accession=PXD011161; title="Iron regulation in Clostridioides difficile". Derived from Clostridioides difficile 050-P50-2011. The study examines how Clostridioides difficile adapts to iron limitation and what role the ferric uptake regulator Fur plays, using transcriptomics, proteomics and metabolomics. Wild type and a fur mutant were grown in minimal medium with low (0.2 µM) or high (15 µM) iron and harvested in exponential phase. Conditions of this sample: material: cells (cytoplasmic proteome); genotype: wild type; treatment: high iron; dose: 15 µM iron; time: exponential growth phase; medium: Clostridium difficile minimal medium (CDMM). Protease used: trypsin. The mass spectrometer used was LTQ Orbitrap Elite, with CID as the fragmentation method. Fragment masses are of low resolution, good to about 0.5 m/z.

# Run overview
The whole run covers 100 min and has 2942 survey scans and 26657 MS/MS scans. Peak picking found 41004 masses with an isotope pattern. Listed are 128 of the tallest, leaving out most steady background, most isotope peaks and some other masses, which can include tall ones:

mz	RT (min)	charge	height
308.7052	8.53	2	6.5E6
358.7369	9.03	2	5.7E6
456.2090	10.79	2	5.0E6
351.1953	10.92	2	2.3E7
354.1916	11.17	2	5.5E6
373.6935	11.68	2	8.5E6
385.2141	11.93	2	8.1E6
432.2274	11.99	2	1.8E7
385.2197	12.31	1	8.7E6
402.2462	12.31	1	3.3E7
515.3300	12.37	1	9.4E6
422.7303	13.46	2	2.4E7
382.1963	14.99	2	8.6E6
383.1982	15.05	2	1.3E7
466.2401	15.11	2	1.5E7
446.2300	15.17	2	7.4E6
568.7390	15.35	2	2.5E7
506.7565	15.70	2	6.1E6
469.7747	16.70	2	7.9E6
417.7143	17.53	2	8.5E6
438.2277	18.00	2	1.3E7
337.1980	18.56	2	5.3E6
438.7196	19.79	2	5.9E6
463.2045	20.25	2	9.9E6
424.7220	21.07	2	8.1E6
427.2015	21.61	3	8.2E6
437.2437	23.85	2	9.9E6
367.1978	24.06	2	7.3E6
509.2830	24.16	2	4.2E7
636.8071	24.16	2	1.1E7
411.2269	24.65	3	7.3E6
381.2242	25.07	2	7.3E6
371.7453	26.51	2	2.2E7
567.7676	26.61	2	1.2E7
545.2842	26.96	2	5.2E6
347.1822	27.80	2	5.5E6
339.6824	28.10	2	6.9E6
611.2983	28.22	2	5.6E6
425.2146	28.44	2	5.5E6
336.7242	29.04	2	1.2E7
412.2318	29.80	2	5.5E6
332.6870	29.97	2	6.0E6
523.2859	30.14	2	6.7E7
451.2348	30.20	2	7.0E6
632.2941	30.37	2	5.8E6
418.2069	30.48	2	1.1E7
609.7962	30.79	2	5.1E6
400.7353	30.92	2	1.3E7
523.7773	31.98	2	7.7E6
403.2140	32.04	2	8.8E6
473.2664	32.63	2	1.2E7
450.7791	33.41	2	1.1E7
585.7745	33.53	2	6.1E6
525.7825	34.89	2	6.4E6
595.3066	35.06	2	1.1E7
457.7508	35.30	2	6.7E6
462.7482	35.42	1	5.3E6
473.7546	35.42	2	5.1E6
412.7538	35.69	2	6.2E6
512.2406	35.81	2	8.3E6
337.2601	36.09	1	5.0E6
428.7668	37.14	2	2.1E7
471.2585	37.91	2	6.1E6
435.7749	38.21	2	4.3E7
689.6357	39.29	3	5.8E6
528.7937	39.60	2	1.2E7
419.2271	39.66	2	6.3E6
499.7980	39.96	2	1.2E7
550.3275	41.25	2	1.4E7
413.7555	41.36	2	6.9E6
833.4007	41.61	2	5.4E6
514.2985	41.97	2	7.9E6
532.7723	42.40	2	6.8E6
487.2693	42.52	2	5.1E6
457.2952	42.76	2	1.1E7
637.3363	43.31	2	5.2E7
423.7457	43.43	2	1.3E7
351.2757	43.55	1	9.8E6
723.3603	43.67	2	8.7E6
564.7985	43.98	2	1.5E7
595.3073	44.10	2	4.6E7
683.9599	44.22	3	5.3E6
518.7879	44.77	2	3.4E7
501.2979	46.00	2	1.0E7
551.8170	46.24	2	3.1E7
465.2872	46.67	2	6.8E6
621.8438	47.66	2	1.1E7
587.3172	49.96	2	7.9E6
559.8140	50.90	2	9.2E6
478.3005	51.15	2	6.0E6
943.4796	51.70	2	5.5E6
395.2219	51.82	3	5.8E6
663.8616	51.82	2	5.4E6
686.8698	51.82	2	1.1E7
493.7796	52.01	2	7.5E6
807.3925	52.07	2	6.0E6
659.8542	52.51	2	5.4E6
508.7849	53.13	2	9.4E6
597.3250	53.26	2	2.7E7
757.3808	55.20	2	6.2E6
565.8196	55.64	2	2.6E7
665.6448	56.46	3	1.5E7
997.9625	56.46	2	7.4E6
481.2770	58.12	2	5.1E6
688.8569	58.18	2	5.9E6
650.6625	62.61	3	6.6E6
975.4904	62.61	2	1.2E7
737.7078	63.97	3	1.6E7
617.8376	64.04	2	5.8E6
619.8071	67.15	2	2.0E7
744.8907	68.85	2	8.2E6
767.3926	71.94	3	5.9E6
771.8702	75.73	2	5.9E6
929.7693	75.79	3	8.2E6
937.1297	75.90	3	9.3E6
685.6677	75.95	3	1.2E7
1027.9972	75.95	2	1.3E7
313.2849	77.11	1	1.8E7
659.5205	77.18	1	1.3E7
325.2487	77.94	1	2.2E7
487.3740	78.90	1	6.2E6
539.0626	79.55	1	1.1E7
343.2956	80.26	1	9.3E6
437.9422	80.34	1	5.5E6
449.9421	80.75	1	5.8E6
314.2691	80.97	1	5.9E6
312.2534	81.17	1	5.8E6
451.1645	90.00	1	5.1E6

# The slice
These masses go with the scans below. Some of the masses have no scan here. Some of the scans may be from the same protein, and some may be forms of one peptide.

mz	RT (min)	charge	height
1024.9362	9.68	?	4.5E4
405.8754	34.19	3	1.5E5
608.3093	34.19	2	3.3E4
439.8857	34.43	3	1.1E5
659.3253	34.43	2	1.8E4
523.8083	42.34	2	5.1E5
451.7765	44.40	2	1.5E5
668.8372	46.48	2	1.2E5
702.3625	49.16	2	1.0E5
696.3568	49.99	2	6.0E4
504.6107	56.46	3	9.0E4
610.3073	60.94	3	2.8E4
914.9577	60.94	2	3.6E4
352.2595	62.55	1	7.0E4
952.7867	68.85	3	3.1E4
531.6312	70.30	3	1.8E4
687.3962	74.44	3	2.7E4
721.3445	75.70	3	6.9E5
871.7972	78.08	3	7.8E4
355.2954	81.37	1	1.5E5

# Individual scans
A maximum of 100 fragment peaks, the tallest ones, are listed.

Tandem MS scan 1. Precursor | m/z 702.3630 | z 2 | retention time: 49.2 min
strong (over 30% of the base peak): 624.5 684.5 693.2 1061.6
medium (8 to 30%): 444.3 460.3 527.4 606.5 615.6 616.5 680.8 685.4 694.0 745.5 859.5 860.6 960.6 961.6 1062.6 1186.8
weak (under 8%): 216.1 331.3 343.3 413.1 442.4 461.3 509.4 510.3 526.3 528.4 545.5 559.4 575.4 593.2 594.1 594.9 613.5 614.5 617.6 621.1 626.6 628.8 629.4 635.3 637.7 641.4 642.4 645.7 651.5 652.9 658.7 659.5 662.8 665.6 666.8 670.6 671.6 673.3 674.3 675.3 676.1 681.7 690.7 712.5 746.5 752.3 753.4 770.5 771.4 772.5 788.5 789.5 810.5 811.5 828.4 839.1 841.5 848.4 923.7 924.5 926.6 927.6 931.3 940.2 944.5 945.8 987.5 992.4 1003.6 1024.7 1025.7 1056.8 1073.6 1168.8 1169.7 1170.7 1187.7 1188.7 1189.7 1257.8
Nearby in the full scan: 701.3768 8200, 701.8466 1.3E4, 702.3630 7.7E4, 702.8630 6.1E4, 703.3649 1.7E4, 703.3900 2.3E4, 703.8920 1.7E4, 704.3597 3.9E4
Top candidate: GVWTTNEGVEIAK, probability 99%
Protein: a variant or close relative of Carbamoyl phosphate synthase large chain (carB1, A0AB74QDT2)
Annotation: y11++ = 624.5, precursor-H2O++ = 693.2, y10 = 1061.6, y9 = 960.6, y11-H2O++ = 615.6, y8 = 859.5, y4 = 460.3, y8 M+1 = 860.6, y9 M+1 = 961.6, y10 M+1 = 1062.6, b5-H2O = 527.4, y7 = 745.5, b4 = 444.3, b9 = 944.5, b7-NH3 = 771.4, b7 = 788.5, y5 = 559.4, b3 = 343.3, b12 = 1257.8, b10 = 1073.6, b5-H2O M+1 = 528.4, y3 = 331.3, b5 = 545.5, b7 M+1 = 789.5, y7 M+1 = 746.5, y4 M+1 = 461.3, b7-NH3 M+1 = 772.5, b6 = 659.5, b7-H2O = 770.5, b6-NH3 = 642.4, b8-NH3 = 828.4, b6-H2O = 641.4, y8-H2O = 841.5

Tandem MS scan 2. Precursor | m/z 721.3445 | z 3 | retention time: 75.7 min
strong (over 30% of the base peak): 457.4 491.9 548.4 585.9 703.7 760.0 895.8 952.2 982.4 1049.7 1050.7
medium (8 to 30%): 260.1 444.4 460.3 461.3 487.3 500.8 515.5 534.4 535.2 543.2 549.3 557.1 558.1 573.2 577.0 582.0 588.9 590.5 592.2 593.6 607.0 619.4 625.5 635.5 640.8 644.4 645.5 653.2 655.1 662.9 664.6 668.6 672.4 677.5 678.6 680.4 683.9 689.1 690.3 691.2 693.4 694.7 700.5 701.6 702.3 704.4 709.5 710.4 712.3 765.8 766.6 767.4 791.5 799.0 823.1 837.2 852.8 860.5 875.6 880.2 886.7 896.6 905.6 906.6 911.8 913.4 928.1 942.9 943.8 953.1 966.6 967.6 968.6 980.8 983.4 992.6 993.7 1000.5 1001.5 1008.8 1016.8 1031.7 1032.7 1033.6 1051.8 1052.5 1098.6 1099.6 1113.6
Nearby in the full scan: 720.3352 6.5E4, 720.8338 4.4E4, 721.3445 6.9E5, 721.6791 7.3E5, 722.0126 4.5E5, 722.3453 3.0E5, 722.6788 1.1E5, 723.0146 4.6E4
Top candidate: MM[Dioxidation]ATGEIM[Oxidation]SIGSNFEAAILK, probability 40%; alternatively M[Dioxidation]MATGEIM[Oxidation]SIGSNFEAAILK, probability 35%; alternatively M[Dioxidation]M[Oxidation]ATGEIMSIGSNFEAAILK, probability 5%
Protein: Carbamoyl phosphate synthase large chain (carB1, A0AB74QDT2)
Annotation for the first candidate: y10 = 1049.7, b10-H2O++ = 548.4, b17++ = 895.8, y10 M+1 = 1050.7, b9-H2O = 982.4, b18++ = 952.2, b14++ = 760.0, b8++ = 457.4, b11++ = 585.9, y9 = 992.6, b6 = 653.2, y8 = 905.6, y12++ = 625.5, y6 = 644.4, b8 = 913.4, b9 = 1000.5, y11++ = 582.0, b9-H2O M+1 = 983.4, y8 M+1 = 906.6, y9 M+1 = 993.7, y7 = 791.5, y5 = 515.5, y4 = 444.4, b9 M+1 = 1001.5

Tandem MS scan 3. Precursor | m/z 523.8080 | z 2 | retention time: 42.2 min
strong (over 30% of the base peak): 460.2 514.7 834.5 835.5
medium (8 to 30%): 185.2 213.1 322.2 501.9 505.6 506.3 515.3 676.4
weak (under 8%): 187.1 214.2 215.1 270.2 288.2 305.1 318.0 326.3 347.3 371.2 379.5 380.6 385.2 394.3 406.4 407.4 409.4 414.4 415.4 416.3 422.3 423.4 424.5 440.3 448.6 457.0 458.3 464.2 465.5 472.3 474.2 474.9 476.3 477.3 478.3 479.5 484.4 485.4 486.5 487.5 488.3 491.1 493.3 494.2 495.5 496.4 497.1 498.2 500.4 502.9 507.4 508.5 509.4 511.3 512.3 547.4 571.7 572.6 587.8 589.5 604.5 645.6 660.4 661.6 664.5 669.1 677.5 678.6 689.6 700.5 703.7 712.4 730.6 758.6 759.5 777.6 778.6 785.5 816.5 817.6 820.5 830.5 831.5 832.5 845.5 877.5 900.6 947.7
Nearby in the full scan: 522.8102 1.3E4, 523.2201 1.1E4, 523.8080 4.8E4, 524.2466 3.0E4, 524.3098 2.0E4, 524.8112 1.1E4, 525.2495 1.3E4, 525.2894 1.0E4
Top candidate: VIGTSIESIK, probability 99%
Protein: a variant or close relative of Carbamoyl phosphate synthase large chain (carB1, A0AB74QDT2)
Annotation: y8 = 834.5, precursor-H2O++ = 514.7, y8 M+1 = 835.5, b2 = 213.1, a2 = 185.2, y6 = 676.4, y8-H2O = 816.5, y5 = 589.5, y6 M+1 = 677.5, y8-H2O M+1 = 817.6, y4 = 476.3, b3 = 270.2, b4 = 371.2, y9 = 947.7, y3 = 347.3, b5-H2O = 440.3

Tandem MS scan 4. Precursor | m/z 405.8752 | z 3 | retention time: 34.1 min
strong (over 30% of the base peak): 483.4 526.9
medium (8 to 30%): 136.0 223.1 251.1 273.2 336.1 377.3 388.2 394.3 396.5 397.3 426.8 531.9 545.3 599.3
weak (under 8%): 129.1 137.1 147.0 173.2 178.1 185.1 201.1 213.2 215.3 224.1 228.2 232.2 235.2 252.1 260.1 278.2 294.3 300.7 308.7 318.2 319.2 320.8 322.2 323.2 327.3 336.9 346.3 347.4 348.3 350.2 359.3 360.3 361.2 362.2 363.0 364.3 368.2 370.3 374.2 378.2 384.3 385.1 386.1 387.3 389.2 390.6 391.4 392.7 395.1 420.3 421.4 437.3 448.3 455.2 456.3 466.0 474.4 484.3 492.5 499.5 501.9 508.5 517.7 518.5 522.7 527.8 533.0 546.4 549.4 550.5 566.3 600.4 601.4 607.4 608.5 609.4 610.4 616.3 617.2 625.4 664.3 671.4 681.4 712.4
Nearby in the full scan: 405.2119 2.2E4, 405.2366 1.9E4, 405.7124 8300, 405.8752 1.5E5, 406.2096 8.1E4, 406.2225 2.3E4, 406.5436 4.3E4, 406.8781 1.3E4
Top candidate: YSLVHAPSEGR, probability 99%
Protein: a variant or close relative of Carbamoyl phosphate synthase large chain (carB1, A0AB74QDT2)
Annotation: y9++ = 483.4, y10++ = 526.9, y8++ = 426.8, y7++ = 377.3, y5 = 545.3, b2 = 251.1, y5++ = 273.2, a2 = 223.1, y6-NH3 = 599.3, Imm-Y = 136.0, b6++ or a3 = 336.1, y6++ = 308.7, y6 = 616.3, y2 = 232.2, y5 M+1 = 546.4, b6 = 671.4, y4 = 448.3, y6 M+1 = 617.2

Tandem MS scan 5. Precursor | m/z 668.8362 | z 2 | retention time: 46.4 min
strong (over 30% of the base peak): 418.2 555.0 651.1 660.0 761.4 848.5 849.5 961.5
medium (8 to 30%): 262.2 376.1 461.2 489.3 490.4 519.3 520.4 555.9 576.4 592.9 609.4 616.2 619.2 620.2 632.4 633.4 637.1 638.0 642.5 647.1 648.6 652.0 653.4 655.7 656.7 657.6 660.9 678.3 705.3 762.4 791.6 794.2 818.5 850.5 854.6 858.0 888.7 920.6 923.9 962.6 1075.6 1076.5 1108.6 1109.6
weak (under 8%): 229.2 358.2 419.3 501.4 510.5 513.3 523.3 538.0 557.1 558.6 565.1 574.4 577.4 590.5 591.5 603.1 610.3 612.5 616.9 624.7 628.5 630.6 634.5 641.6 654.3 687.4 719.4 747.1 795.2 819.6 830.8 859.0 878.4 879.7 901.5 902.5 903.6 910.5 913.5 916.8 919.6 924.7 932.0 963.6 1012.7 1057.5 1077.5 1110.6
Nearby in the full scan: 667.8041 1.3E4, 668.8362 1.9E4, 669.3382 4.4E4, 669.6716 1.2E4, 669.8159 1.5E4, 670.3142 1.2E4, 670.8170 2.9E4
Top candidate: VEM[Oxidation]ISEITGVDK, probability 99%
Protein: a variant or close relative of Carbamoyl phosphate synthase large chain (carB1, A0AB74QDT2)
Annotation: y8 = 848.5, y10++ = 555.0, precursor-H2O++ = 660.0, y9 = 961.5, y8 M+1 = 849.5, y4 = 418.2, y7 = 761.4, y5 = 519.3, y10 = 1108.6, b3 = 376.1, y9 M+1 = 962.6, b4 = 489.3, y6 = 632.4, b10 = 1075.6, b7 = 818.5, y10 M+1 = 1109.6, b5 = 576.4, y7 M+1 = 762.4, y2 = 262.2, a4 = 461.2, b6 = 705.3, y6 M+1 = 633.4, b4 M+1 = 490.4, y5 M+1 = 520.4, b10 M+1 = 1076.5, b2 = 229.2, b7 M+1 = 819.6, b6-H2O = 687.4, b3-H2O = 358.2, y4 M+1 = 419.3, b10-H2O = 1057.5, b5 M+1 = 577.4

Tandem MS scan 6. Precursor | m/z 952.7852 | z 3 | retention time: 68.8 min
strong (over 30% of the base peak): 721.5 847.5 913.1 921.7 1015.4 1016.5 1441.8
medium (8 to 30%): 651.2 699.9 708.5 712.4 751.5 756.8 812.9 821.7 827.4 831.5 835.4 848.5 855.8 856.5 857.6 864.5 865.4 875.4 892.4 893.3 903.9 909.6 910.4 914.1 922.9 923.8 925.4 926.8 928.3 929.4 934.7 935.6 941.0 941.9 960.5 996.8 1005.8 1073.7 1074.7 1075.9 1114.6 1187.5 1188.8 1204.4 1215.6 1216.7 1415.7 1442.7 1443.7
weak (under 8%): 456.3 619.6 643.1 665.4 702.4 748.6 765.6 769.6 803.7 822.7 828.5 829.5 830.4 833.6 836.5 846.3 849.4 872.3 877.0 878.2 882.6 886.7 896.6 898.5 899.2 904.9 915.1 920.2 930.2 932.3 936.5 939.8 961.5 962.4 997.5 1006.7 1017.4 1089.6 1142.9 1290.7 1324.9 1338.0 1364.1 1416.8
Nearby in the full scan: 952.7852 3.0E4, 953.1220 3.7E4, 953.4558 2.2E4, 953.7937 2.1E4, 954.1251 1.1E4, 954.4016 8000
Top candidate: KM[Oxidation]DIETIIINNNPETVSTDFDTSDK, probability 99%
Protein: Carbamoyl phosphate synthase large chain (carB1, A0AB74QDT2)
Annotation: y9 = 1015.4, y9 M+1 = 1016.5, y13++ = 721.5, y13 = 1441.8, b16++ = 921.7, b7 = 847.5, y11 = 1215.6, b12++ = 708.5, b9 = 1073.7, y13 M+1 = 1442.7, y8 = 928.3, b14++ = 821.7, y10 = 1114.6, b12 = 1415.7, y18++ = 1005.8, b7 M+1 = 848.5, y7 = 827.4, y8 M+1 = 929.4, b9 M+1 = 1074.7, y6 = 712.4, y15++ = 835.4, b21++ = 1204.4, y16++ = 892.4, y11 M+1 = 1216.7, b8 = 960.5, b13++ = 756.8, b12 M+1 = 1416.8, b7-H2O = 829.5, y9-H2O = 997.5, y7 M+1 = 828.5

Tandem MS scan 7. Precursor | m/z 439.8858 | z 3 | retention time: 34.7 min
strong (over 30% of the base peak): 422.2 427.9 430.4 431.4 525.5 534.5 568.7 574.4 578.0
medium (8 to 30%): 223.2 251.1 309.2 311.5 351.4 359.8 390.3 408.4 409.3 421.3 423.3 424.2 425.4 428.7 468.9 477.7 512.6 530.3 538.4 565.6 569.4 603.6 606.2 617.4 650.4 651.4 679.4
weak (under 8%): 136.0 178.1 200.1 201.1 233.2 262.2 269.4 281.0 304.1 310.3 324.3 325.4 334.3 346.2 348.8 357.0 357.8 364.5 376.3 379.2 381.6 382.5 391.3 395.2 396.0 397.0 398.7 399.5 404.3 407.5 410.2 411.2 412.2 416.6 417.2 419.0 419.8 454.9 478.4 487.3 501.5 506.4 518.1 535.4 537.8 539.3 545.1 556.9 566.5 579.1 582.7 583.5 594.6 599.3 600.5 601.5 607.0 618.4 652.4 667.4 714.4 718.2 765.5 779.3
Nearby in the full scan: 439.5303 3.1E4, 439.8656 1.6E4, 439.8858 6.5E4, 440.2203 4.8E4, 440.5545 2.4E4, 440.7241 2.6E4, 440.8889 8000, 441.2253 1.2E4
Top candidate: YSLVHTPSEER, probability 99%
Protein: Carbamoyl phosphate synthase large chain (carB1, A0AB74QDT2)
Annotation: y9++ = 534.5, y7++ = 427.9, y10++ = 578.0, b2 = 251.1, a2 = 223.2, y5 = 617.4, y8-H2O++ = 468.9, y5++ = 309.2, y8++ = 477.7, b6++ = 351.4, y6++ = 359.8, y2 = 304.1, y5 M+1 = 618.4

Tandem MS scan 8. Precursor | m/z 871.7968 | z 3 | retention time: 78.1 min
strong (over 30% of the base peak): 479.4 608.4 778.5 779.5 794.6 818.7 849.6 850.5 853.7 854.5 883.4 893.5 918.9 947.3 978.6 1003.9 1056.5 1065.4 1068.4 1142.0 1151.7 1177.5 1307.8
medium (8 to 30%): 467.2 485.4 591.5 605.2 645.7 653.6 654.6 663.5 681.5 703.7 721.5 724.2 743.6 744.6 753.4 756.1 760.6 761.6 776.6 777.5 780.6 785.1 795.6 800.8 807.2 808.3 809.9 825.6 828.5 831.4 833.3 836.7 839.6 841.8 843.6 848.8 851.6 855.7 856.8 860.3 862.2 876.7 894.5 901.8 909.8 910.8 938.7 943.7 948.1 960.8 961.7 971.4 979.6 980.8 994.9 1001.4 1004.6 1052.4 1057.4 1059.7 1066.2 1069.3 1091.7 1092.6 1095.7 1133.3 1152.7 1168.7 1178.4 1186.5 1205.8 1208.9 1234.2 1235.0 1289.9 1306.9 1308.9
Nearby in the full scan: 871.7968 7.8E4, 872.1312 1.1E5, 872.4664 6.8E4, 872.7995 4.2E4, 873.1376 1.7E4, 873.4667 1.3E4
Top candidate: EINQPVIVSDIVTNLEAGLEFANK, probability 99%
Protein: a variant or close relative of Carbamoyl phosphate synthase large chain (carB1, A0AB74QDT2)
Annotation: b18++ = 947.3, y7 = 778.5, y8 = 849.6, y9 = 978.6, b20++ = 1068.4, b15++ = 818.7, y20++ = 1065.4, b22++ = 1177.5, b7 = 794.6, b19++ = 1003.9, y4 = 479.4, b17++ = 918.9, y5 = 608.4, b8 = 893.5, y7 M+1 = 779.5, b12 = 1307.8, b16++ = 883.4, y8 M+1 = 850.5, b21++ = 1142.0, y9 M+1 = 979.6, y10 = 1091.7, y17++ = 910.8, b12 M+1 = 1308.9, y6 = 721.5, b6 = 681.5, b10 = 1095.7, b12++ = 654.6, b4 = 485.4, b8 M+1 = 894.5, b6-H2O = 663.5, y10 M+1 = 1092.6, y11 = 1205.8, b7 M+1 = 795.6, y13++ = 703.7

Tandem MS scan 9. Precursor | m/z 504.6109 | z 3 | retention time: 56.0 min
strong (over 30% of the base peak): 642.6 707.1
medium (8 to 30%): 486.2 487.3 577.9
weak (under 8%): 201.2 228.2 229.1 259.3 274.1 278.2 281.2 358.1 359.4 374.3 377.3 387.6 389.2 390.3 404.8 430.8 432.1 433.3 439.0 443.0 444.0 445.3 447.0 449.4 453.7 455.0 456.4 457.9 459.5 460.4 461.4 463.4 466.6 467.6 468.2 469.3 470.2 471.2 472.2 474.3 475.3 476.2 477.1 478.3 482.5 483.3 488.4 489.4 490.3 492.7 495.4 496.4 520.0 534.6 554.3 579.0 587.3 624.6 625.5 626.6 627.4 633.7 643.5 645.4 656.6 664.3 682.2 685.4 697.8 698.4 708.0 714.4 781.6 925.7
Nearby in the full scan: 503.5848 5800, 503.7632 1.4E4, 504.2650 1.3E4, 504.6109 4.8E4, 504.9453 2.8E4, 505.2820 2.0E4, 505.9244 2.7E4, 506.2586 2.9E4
Top candidate: VEESRPNILDAIR, probability 99%
Protein: a variant or close relative of Carbamoyl phosphate synthase large chain (carB1, A0AB74QDT2)
Annotation: y11++ = 642.6, y12++ = 707.1, y10++ = 577.9, y4 = 474.3, a2 = 201.2, b2 = 229.1, b8++ = 463.4, y5 = 587.3, y3 = 359.4, y4 M+1 = 475.3

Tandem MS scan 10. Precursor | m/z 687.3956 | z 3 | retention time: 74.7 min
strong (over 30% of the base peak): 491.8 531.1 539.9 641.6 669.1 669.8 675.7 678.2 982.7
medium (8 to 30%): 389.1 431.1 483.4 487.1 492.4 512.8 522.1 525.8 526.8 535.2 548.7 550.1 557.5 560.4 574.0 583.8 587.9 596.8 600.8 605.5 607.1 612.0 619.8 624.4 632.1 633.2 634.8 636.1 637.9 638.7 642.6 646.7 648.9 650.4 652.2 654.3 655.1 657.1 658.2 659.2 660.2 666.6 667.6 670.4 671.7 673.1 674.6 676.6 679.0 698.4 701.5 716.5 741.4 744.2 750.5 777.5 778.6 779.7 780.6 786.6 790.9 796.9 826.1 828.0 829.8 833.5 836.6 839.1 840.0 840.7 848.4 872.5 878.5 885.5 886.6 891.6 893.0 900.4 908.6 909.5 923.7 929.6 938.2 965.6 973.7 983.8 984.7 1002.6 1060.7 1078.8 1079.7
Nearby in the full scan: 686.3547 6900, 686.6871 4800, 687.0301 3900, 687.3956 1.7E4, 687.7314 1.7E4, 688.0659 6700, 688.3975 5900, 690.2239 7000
Top candidate: EILSHGLQLSPVGQVLIEK, probability 50%; alternatively EILSHGLQLSPVGQVLLEK, probability 50%
Protein: Carbamoyl phosphate synthase large chain (carB1, A0AB74QDT2)
Annotation for the first candidate: y9 = 982.7, b10++ = 539.9, y9++ = 491.8, b13++ = 666.6, y9 M+1 = 983.8, b8 = 878.5, b16++ = 836.6, y7 = 786.6, y17++ = 909.5, b12++ = 637.9, b7 = 750.5, y3 = 389.1, y8 = 885.5

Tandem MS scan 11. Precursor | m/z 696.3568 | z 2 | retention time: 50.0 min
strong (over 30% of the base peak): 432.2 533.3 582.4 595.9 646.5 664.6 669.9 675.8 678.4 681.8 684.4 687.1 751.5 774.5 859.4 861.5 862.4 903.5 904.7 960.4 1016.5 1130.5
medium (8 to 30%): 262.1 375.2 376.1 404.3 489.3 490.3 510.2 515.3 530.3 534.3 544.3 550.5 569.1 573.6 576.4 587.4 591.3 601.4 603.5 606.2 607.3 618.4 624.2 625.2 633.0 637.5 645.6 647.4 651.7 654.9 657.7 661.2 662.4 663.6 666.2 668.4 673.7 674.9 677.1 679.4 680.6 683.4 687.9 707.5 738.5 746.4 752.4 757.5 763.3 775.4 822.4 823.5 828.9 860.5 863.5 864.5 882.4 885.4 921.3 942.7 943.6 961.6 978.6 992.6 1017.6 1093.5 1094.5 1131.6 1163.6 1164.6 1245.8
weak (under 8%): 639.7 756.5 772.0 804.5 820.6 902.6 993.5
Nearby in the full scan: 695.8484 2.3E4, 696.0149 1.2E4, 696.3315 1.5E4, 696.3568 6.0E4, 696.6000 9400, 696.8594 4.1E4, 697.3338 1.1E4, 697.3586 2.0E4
Top candidate: VEM[Oxidation]IEQITGIDK, probability 99%
Protein: Carbamoyl phosphate synthase large chain (carB1, A0AB74QDT2)
Annotation: y5 = 533.3, y10++ = 582.4, y8 = 903.5, y4 = 432.2, y7 = 774.5, y9 = 1016.5, y6 = 646.5, precursor-H2O++ = 687.1, b10 = 1130.5, y8 M+1 = 904.7, b7 = 859.4, b8 = 960.4, b5 = 618.4, y2 = 262.1, b3 = 376.1, y10 = 1163.6, y10 M+1 = 1164.6, b6 = 746.4, b7 M+1 = 860.5, y7 M+1 = 775.4, b10 M+1 = 1131.6, y5 M+1 = 534.3, b8 M+1 = 961.6, y6 M+1 = 647.4, y3 = 375.2, b4 = 489.3, y7-H2O = 756.5

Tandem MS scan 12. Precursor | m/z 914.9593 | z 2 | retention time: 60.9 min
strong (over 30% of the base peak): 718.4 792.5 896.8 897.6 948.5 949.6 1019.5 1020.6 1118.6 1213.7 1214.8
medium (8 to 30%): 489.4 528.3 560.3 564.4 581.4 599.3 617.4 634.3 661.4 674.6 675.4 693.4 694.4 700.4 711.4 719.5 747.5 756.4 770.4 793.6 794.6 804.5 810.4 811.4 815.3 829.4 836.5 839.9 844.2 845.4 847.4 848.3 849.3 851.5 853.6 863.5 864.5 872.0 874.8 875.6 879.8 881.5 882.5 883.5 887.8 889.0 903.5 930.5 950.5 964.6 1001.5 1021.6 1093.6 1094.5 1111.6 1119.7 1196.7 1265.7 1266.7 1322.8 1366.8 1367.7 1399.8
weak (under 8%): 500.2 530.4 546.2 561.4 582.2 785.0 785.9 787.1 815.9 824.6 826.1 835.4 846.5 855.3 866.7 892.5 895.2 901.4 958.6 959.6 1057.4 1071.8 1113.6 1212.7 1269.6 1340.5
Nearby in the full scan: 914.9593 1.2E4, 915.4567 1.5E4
Top candidate: ELGYTFVATEGTANSLR, probability 99%
Protein: a variant or close relative of Carbamoyl phosphate synthase large chain (carB1, A0AB74QDT2)
Annotation: y10 = 1019.5, y7 = 718.4, y9 = 948.5, y9 M+1 = 949.6, y10 M+1 = 1020.6, y11 = 1118.6, b7-H2O = 792.5, y8 = 847.4, y12 = 1265.7, y10-H2O = 1001.5, y13 = 1366.8, b6-H2O = 693.4, b10-H2O = 1093.6, y12 M+1 = 1266.7, b8-H2O = 863.5, b8 = 881.5, y6 = 661.4, y5 = 560.3, y11 M+1 = 1119.7, y4 = 489.4, b7 = 810.4, y7 M+1 = 719.5, y9-H2O = 930.5, b7-H2O M+1 = 793.6, b10-H2O M+1 = 1094.5, y13 M+1 = 1367.7, b8 M+1 = 882.5, y8 M+1 = 848.3, b6 = 711.4, y7-H2O = 700.4, b5 = 564.4, b10 = 1111.6, y8-H2O = 829.4, b6-H2O M+1 = 694.4, b5-H2O = 546.2, b12 = 1269.6, y5 M+1 = 561.4, b13 = 1340.5

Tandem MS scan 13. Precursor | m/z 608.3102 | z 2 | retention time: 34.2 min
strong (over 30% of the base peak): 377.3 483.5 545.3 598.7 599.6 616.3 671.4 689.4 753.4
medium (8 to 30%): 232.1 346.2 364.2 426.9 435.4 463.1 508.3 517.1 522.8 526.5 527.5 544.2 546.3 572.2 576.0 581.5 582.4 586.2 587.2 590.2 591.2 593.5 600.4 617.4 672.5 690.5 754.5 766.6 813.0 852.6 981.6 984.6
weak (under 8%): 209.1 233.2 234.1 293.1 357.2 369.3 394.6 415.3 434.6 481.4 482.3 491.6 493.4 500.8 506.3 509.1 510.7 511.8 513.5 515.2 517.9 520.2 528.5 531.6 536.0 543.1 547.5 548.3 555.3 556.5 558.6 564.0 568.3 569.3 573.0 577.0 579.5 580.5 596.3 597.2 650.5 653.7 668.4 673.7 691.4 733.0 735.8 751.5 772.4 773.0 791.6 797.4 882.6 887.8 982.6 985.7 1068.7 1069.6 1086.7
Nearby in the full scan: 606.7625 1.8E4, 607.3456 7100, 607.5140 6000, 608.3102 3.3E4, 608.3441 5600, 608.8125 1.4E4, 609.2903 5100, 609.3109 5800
Same neutral mass as scan 4, at another charge and at about the same time. The peaks in common include that scan's b6, y2, y5, y6, y7++, y8++ and y9++.
Top candidate: YSLVHAPSEGR, probability 99%
Protein: a variant or close relative of Carbamoyl phosphate synthase large chain (carB1, A0AB74QDT2)
Annotation: precursor-H2O++ = 599.6, y7 = 753.4, y5 = 545.3, y7++ = 377.3, y9++ = 483.5, b6 = 671.4, y6 = 616.3, y7 M+1 = 754.5, b6 M+1 = 672.5, y8++ = 426.9, a4 = 435.4, b3-H2O = 346.2, y5 M+1 = 546.3, y8 = 852.6, b9 = 984.6, y2 = 232.1, b3 = 364.2, y6 M+1 = 617.4, b9 M+1 = 985.7

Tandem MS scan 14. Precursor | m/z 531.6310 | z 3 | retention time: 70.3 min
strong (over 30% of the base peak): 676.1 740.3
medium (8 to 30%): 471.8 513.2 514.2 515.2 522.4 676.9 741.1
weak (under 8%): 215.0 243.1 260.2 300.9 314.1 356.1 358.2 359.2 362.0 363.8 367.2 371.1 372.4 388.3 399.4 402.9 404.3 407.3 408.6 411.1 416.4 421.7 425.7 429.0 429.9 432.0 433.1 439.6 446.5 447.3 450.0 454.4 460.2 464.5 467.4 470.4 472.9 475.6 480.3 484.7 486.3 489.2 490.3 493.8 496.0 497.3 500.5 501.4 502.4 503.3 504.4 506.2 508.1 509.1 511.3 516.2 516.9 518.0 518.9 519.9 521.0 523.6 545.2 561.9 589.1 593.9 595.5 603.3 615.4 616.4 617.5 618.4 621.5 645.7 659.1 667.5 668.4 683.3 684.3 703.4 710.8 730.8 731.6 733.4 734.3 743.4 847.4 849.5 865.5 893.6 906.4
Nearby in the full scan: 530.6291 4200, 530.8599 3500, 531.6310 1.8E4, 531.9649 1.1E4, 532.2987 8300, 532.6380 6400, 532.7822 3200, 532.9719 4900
Top candidate: IEDLTKDYLLELK, probability 99%
Protein: Carbamoyl phosphate synthase large chain (carB1, A0AB74QDT2)
Annotation: y11++ = 676.1, y12++ = 740.3, y5 = 615.4, y7 = 893.6, b3 = 358.2, y2 = 260.2

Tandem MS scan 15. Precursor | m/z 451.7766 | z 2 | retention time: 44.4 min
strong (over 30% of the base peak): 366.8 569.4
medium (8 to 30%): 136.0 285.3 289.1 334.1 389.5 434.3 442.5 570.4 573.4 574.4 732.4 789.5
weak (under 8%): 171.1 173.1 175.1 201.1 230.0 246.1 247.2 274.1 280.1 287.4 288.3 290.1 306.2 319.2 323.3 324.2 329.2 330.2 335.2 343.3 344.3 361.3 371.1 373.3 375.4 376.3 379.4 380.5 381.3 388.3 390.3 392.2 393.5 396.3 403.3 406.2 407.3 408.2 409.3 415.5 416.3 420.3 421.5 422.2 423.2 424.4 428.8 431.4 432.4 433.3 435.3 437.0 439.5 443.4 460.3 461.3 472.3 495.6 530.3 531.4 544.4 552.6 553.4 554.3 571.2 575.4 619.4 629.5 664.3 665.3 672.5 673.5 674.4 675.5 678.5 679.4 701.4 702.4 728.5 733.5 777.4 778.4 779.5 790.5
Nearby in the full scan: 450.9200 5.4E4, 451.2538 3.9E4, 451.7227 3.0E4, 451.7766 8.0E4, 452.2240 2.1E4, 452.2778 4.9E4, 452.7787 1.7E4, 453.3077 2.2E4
Top candidate: IGYPVVVR, probability 99%
Protein: Carbamoyl phosphate synthase large chain (carB1, A0AB74QDT2)
Annotation: y5 = 569.4, y6++ = 366.8, b3 = 334.1, y5 M+1 = 570.4, y7 = 789.5, y5++ = 285.3, y6 = 732.4, Imm-Y = 136.0, y7 M+1 = 790.5, y4 = 472.3, b2 = 171.1, y3 = 373.3, y6 M+1 = 733.5

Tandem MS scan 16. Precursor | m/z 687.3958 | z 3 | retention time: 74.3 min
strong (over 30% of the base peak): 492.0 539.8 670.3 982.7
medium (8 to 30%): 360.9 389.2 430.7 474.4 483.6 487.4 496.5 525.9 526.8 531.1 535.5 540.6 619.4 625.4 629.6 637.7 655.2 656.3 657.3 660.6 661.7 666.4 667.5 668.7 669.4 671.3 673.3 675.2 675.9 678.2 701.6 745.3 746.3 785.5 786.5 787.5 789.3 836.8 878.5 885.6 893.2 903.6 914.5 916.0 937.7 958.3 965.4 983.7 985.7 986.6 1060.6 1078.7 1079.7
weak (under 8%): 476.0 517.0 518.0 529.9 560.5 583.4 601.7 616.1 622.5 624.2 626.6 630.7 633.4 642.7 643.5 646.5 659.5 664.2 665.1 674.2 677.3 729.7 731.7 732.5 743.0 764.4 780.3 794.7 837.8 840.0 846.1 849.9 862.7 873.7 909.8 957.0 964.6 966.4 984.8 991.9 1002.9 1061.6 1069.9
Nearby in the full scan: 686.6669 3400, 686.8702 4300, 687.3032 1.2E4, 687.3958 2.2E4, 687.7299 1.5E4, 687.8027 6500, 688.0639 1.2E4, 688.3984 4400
Top candidate: EILSHGLQLSPVGQVLIEK, probability 50%; alternatively EILSHGLQLSPVGQVLLEK, probability 50%
Protein: Carbamoyl phosphate synthase large chain (carB1, A0AB74QDT2)
Annotation for the first candidate: y9 = 982.7, y9++ = 492.0, b10++ = 539.8, y9 M+1 = 983.7, y7 = 786.5, b16++ = 836.8, b10 = 1078.7, y3 = 389.2, y10++ = 535.5, b10 M+1 = 1079.7, b17++ = 893.2, b13++ = 666.4, b8 = 878.5, y8 = 885.6, b9++ = 496.5, b6-H2O = 619.4, y7 M+1 = 787.5

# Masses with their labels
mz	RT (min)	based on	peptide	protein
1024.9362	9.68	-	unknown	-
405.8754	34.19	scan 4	YSLVHAPSEGR	a variant or close relative of carB1
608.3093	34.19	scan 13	YSLVHAPSEGR	a variant or close relative of carB1
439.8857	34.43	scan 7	YSLVHTPSEER	carB1
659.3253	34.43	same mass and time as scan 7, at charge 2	YSLVHTPSEER	carB1
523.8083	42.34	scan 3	VIGTSIESIK	a variant or close relative of carB1
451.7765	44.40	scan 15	IGYPVVVR	carB1
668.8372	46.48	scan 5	VEM[Oxidation]ISEITGVDK	a variant or close relative of carB1
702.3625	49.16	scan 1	GVWTTNEGVEIAK	a variant or close relative of carB1
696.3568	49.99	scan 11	VEM[Oxidation]IEQITGIDK	carB1
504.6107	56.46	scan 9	VEESRPNILDAIR	a variant or close relative of carB1
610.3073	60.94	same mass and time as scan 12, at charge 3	ELGYTFVATEGTANSLR	a variant or close relative of carB1
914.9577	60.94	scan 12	ELGYTFVATEGTANSLR	a variant or close relative of carB1
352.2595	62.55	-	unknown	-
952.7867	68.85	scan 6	KM[Oxidation]DIETIIINNNPETVSTDFDTSDK	carB1
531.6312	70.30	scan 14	IEDLTKDYLLELK	carB1
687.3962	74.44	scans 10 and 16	EILSHGLQLSPVGQVLIEK (I or L uncertain)	carB1
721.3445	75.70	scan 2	MM[Dioxidation]ATGEIM[Oxidation]SIGSNFEAAILK (site uncertain)	carB1
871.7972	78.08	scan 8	EINQPVIVSDIVTNLEAGLEFANK	a variant or close relative of carB1
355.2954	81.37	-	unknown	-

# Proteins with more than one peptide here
- Scans 1, 2, 3, 4, 5, 6, 7, 8, 9, 10, 11, 12, 13, 14, 15 and 16: 14 peptides of Carbamoyl phosphate synthase large chain (carB1, A0AB74QDT2) or of its close relatives.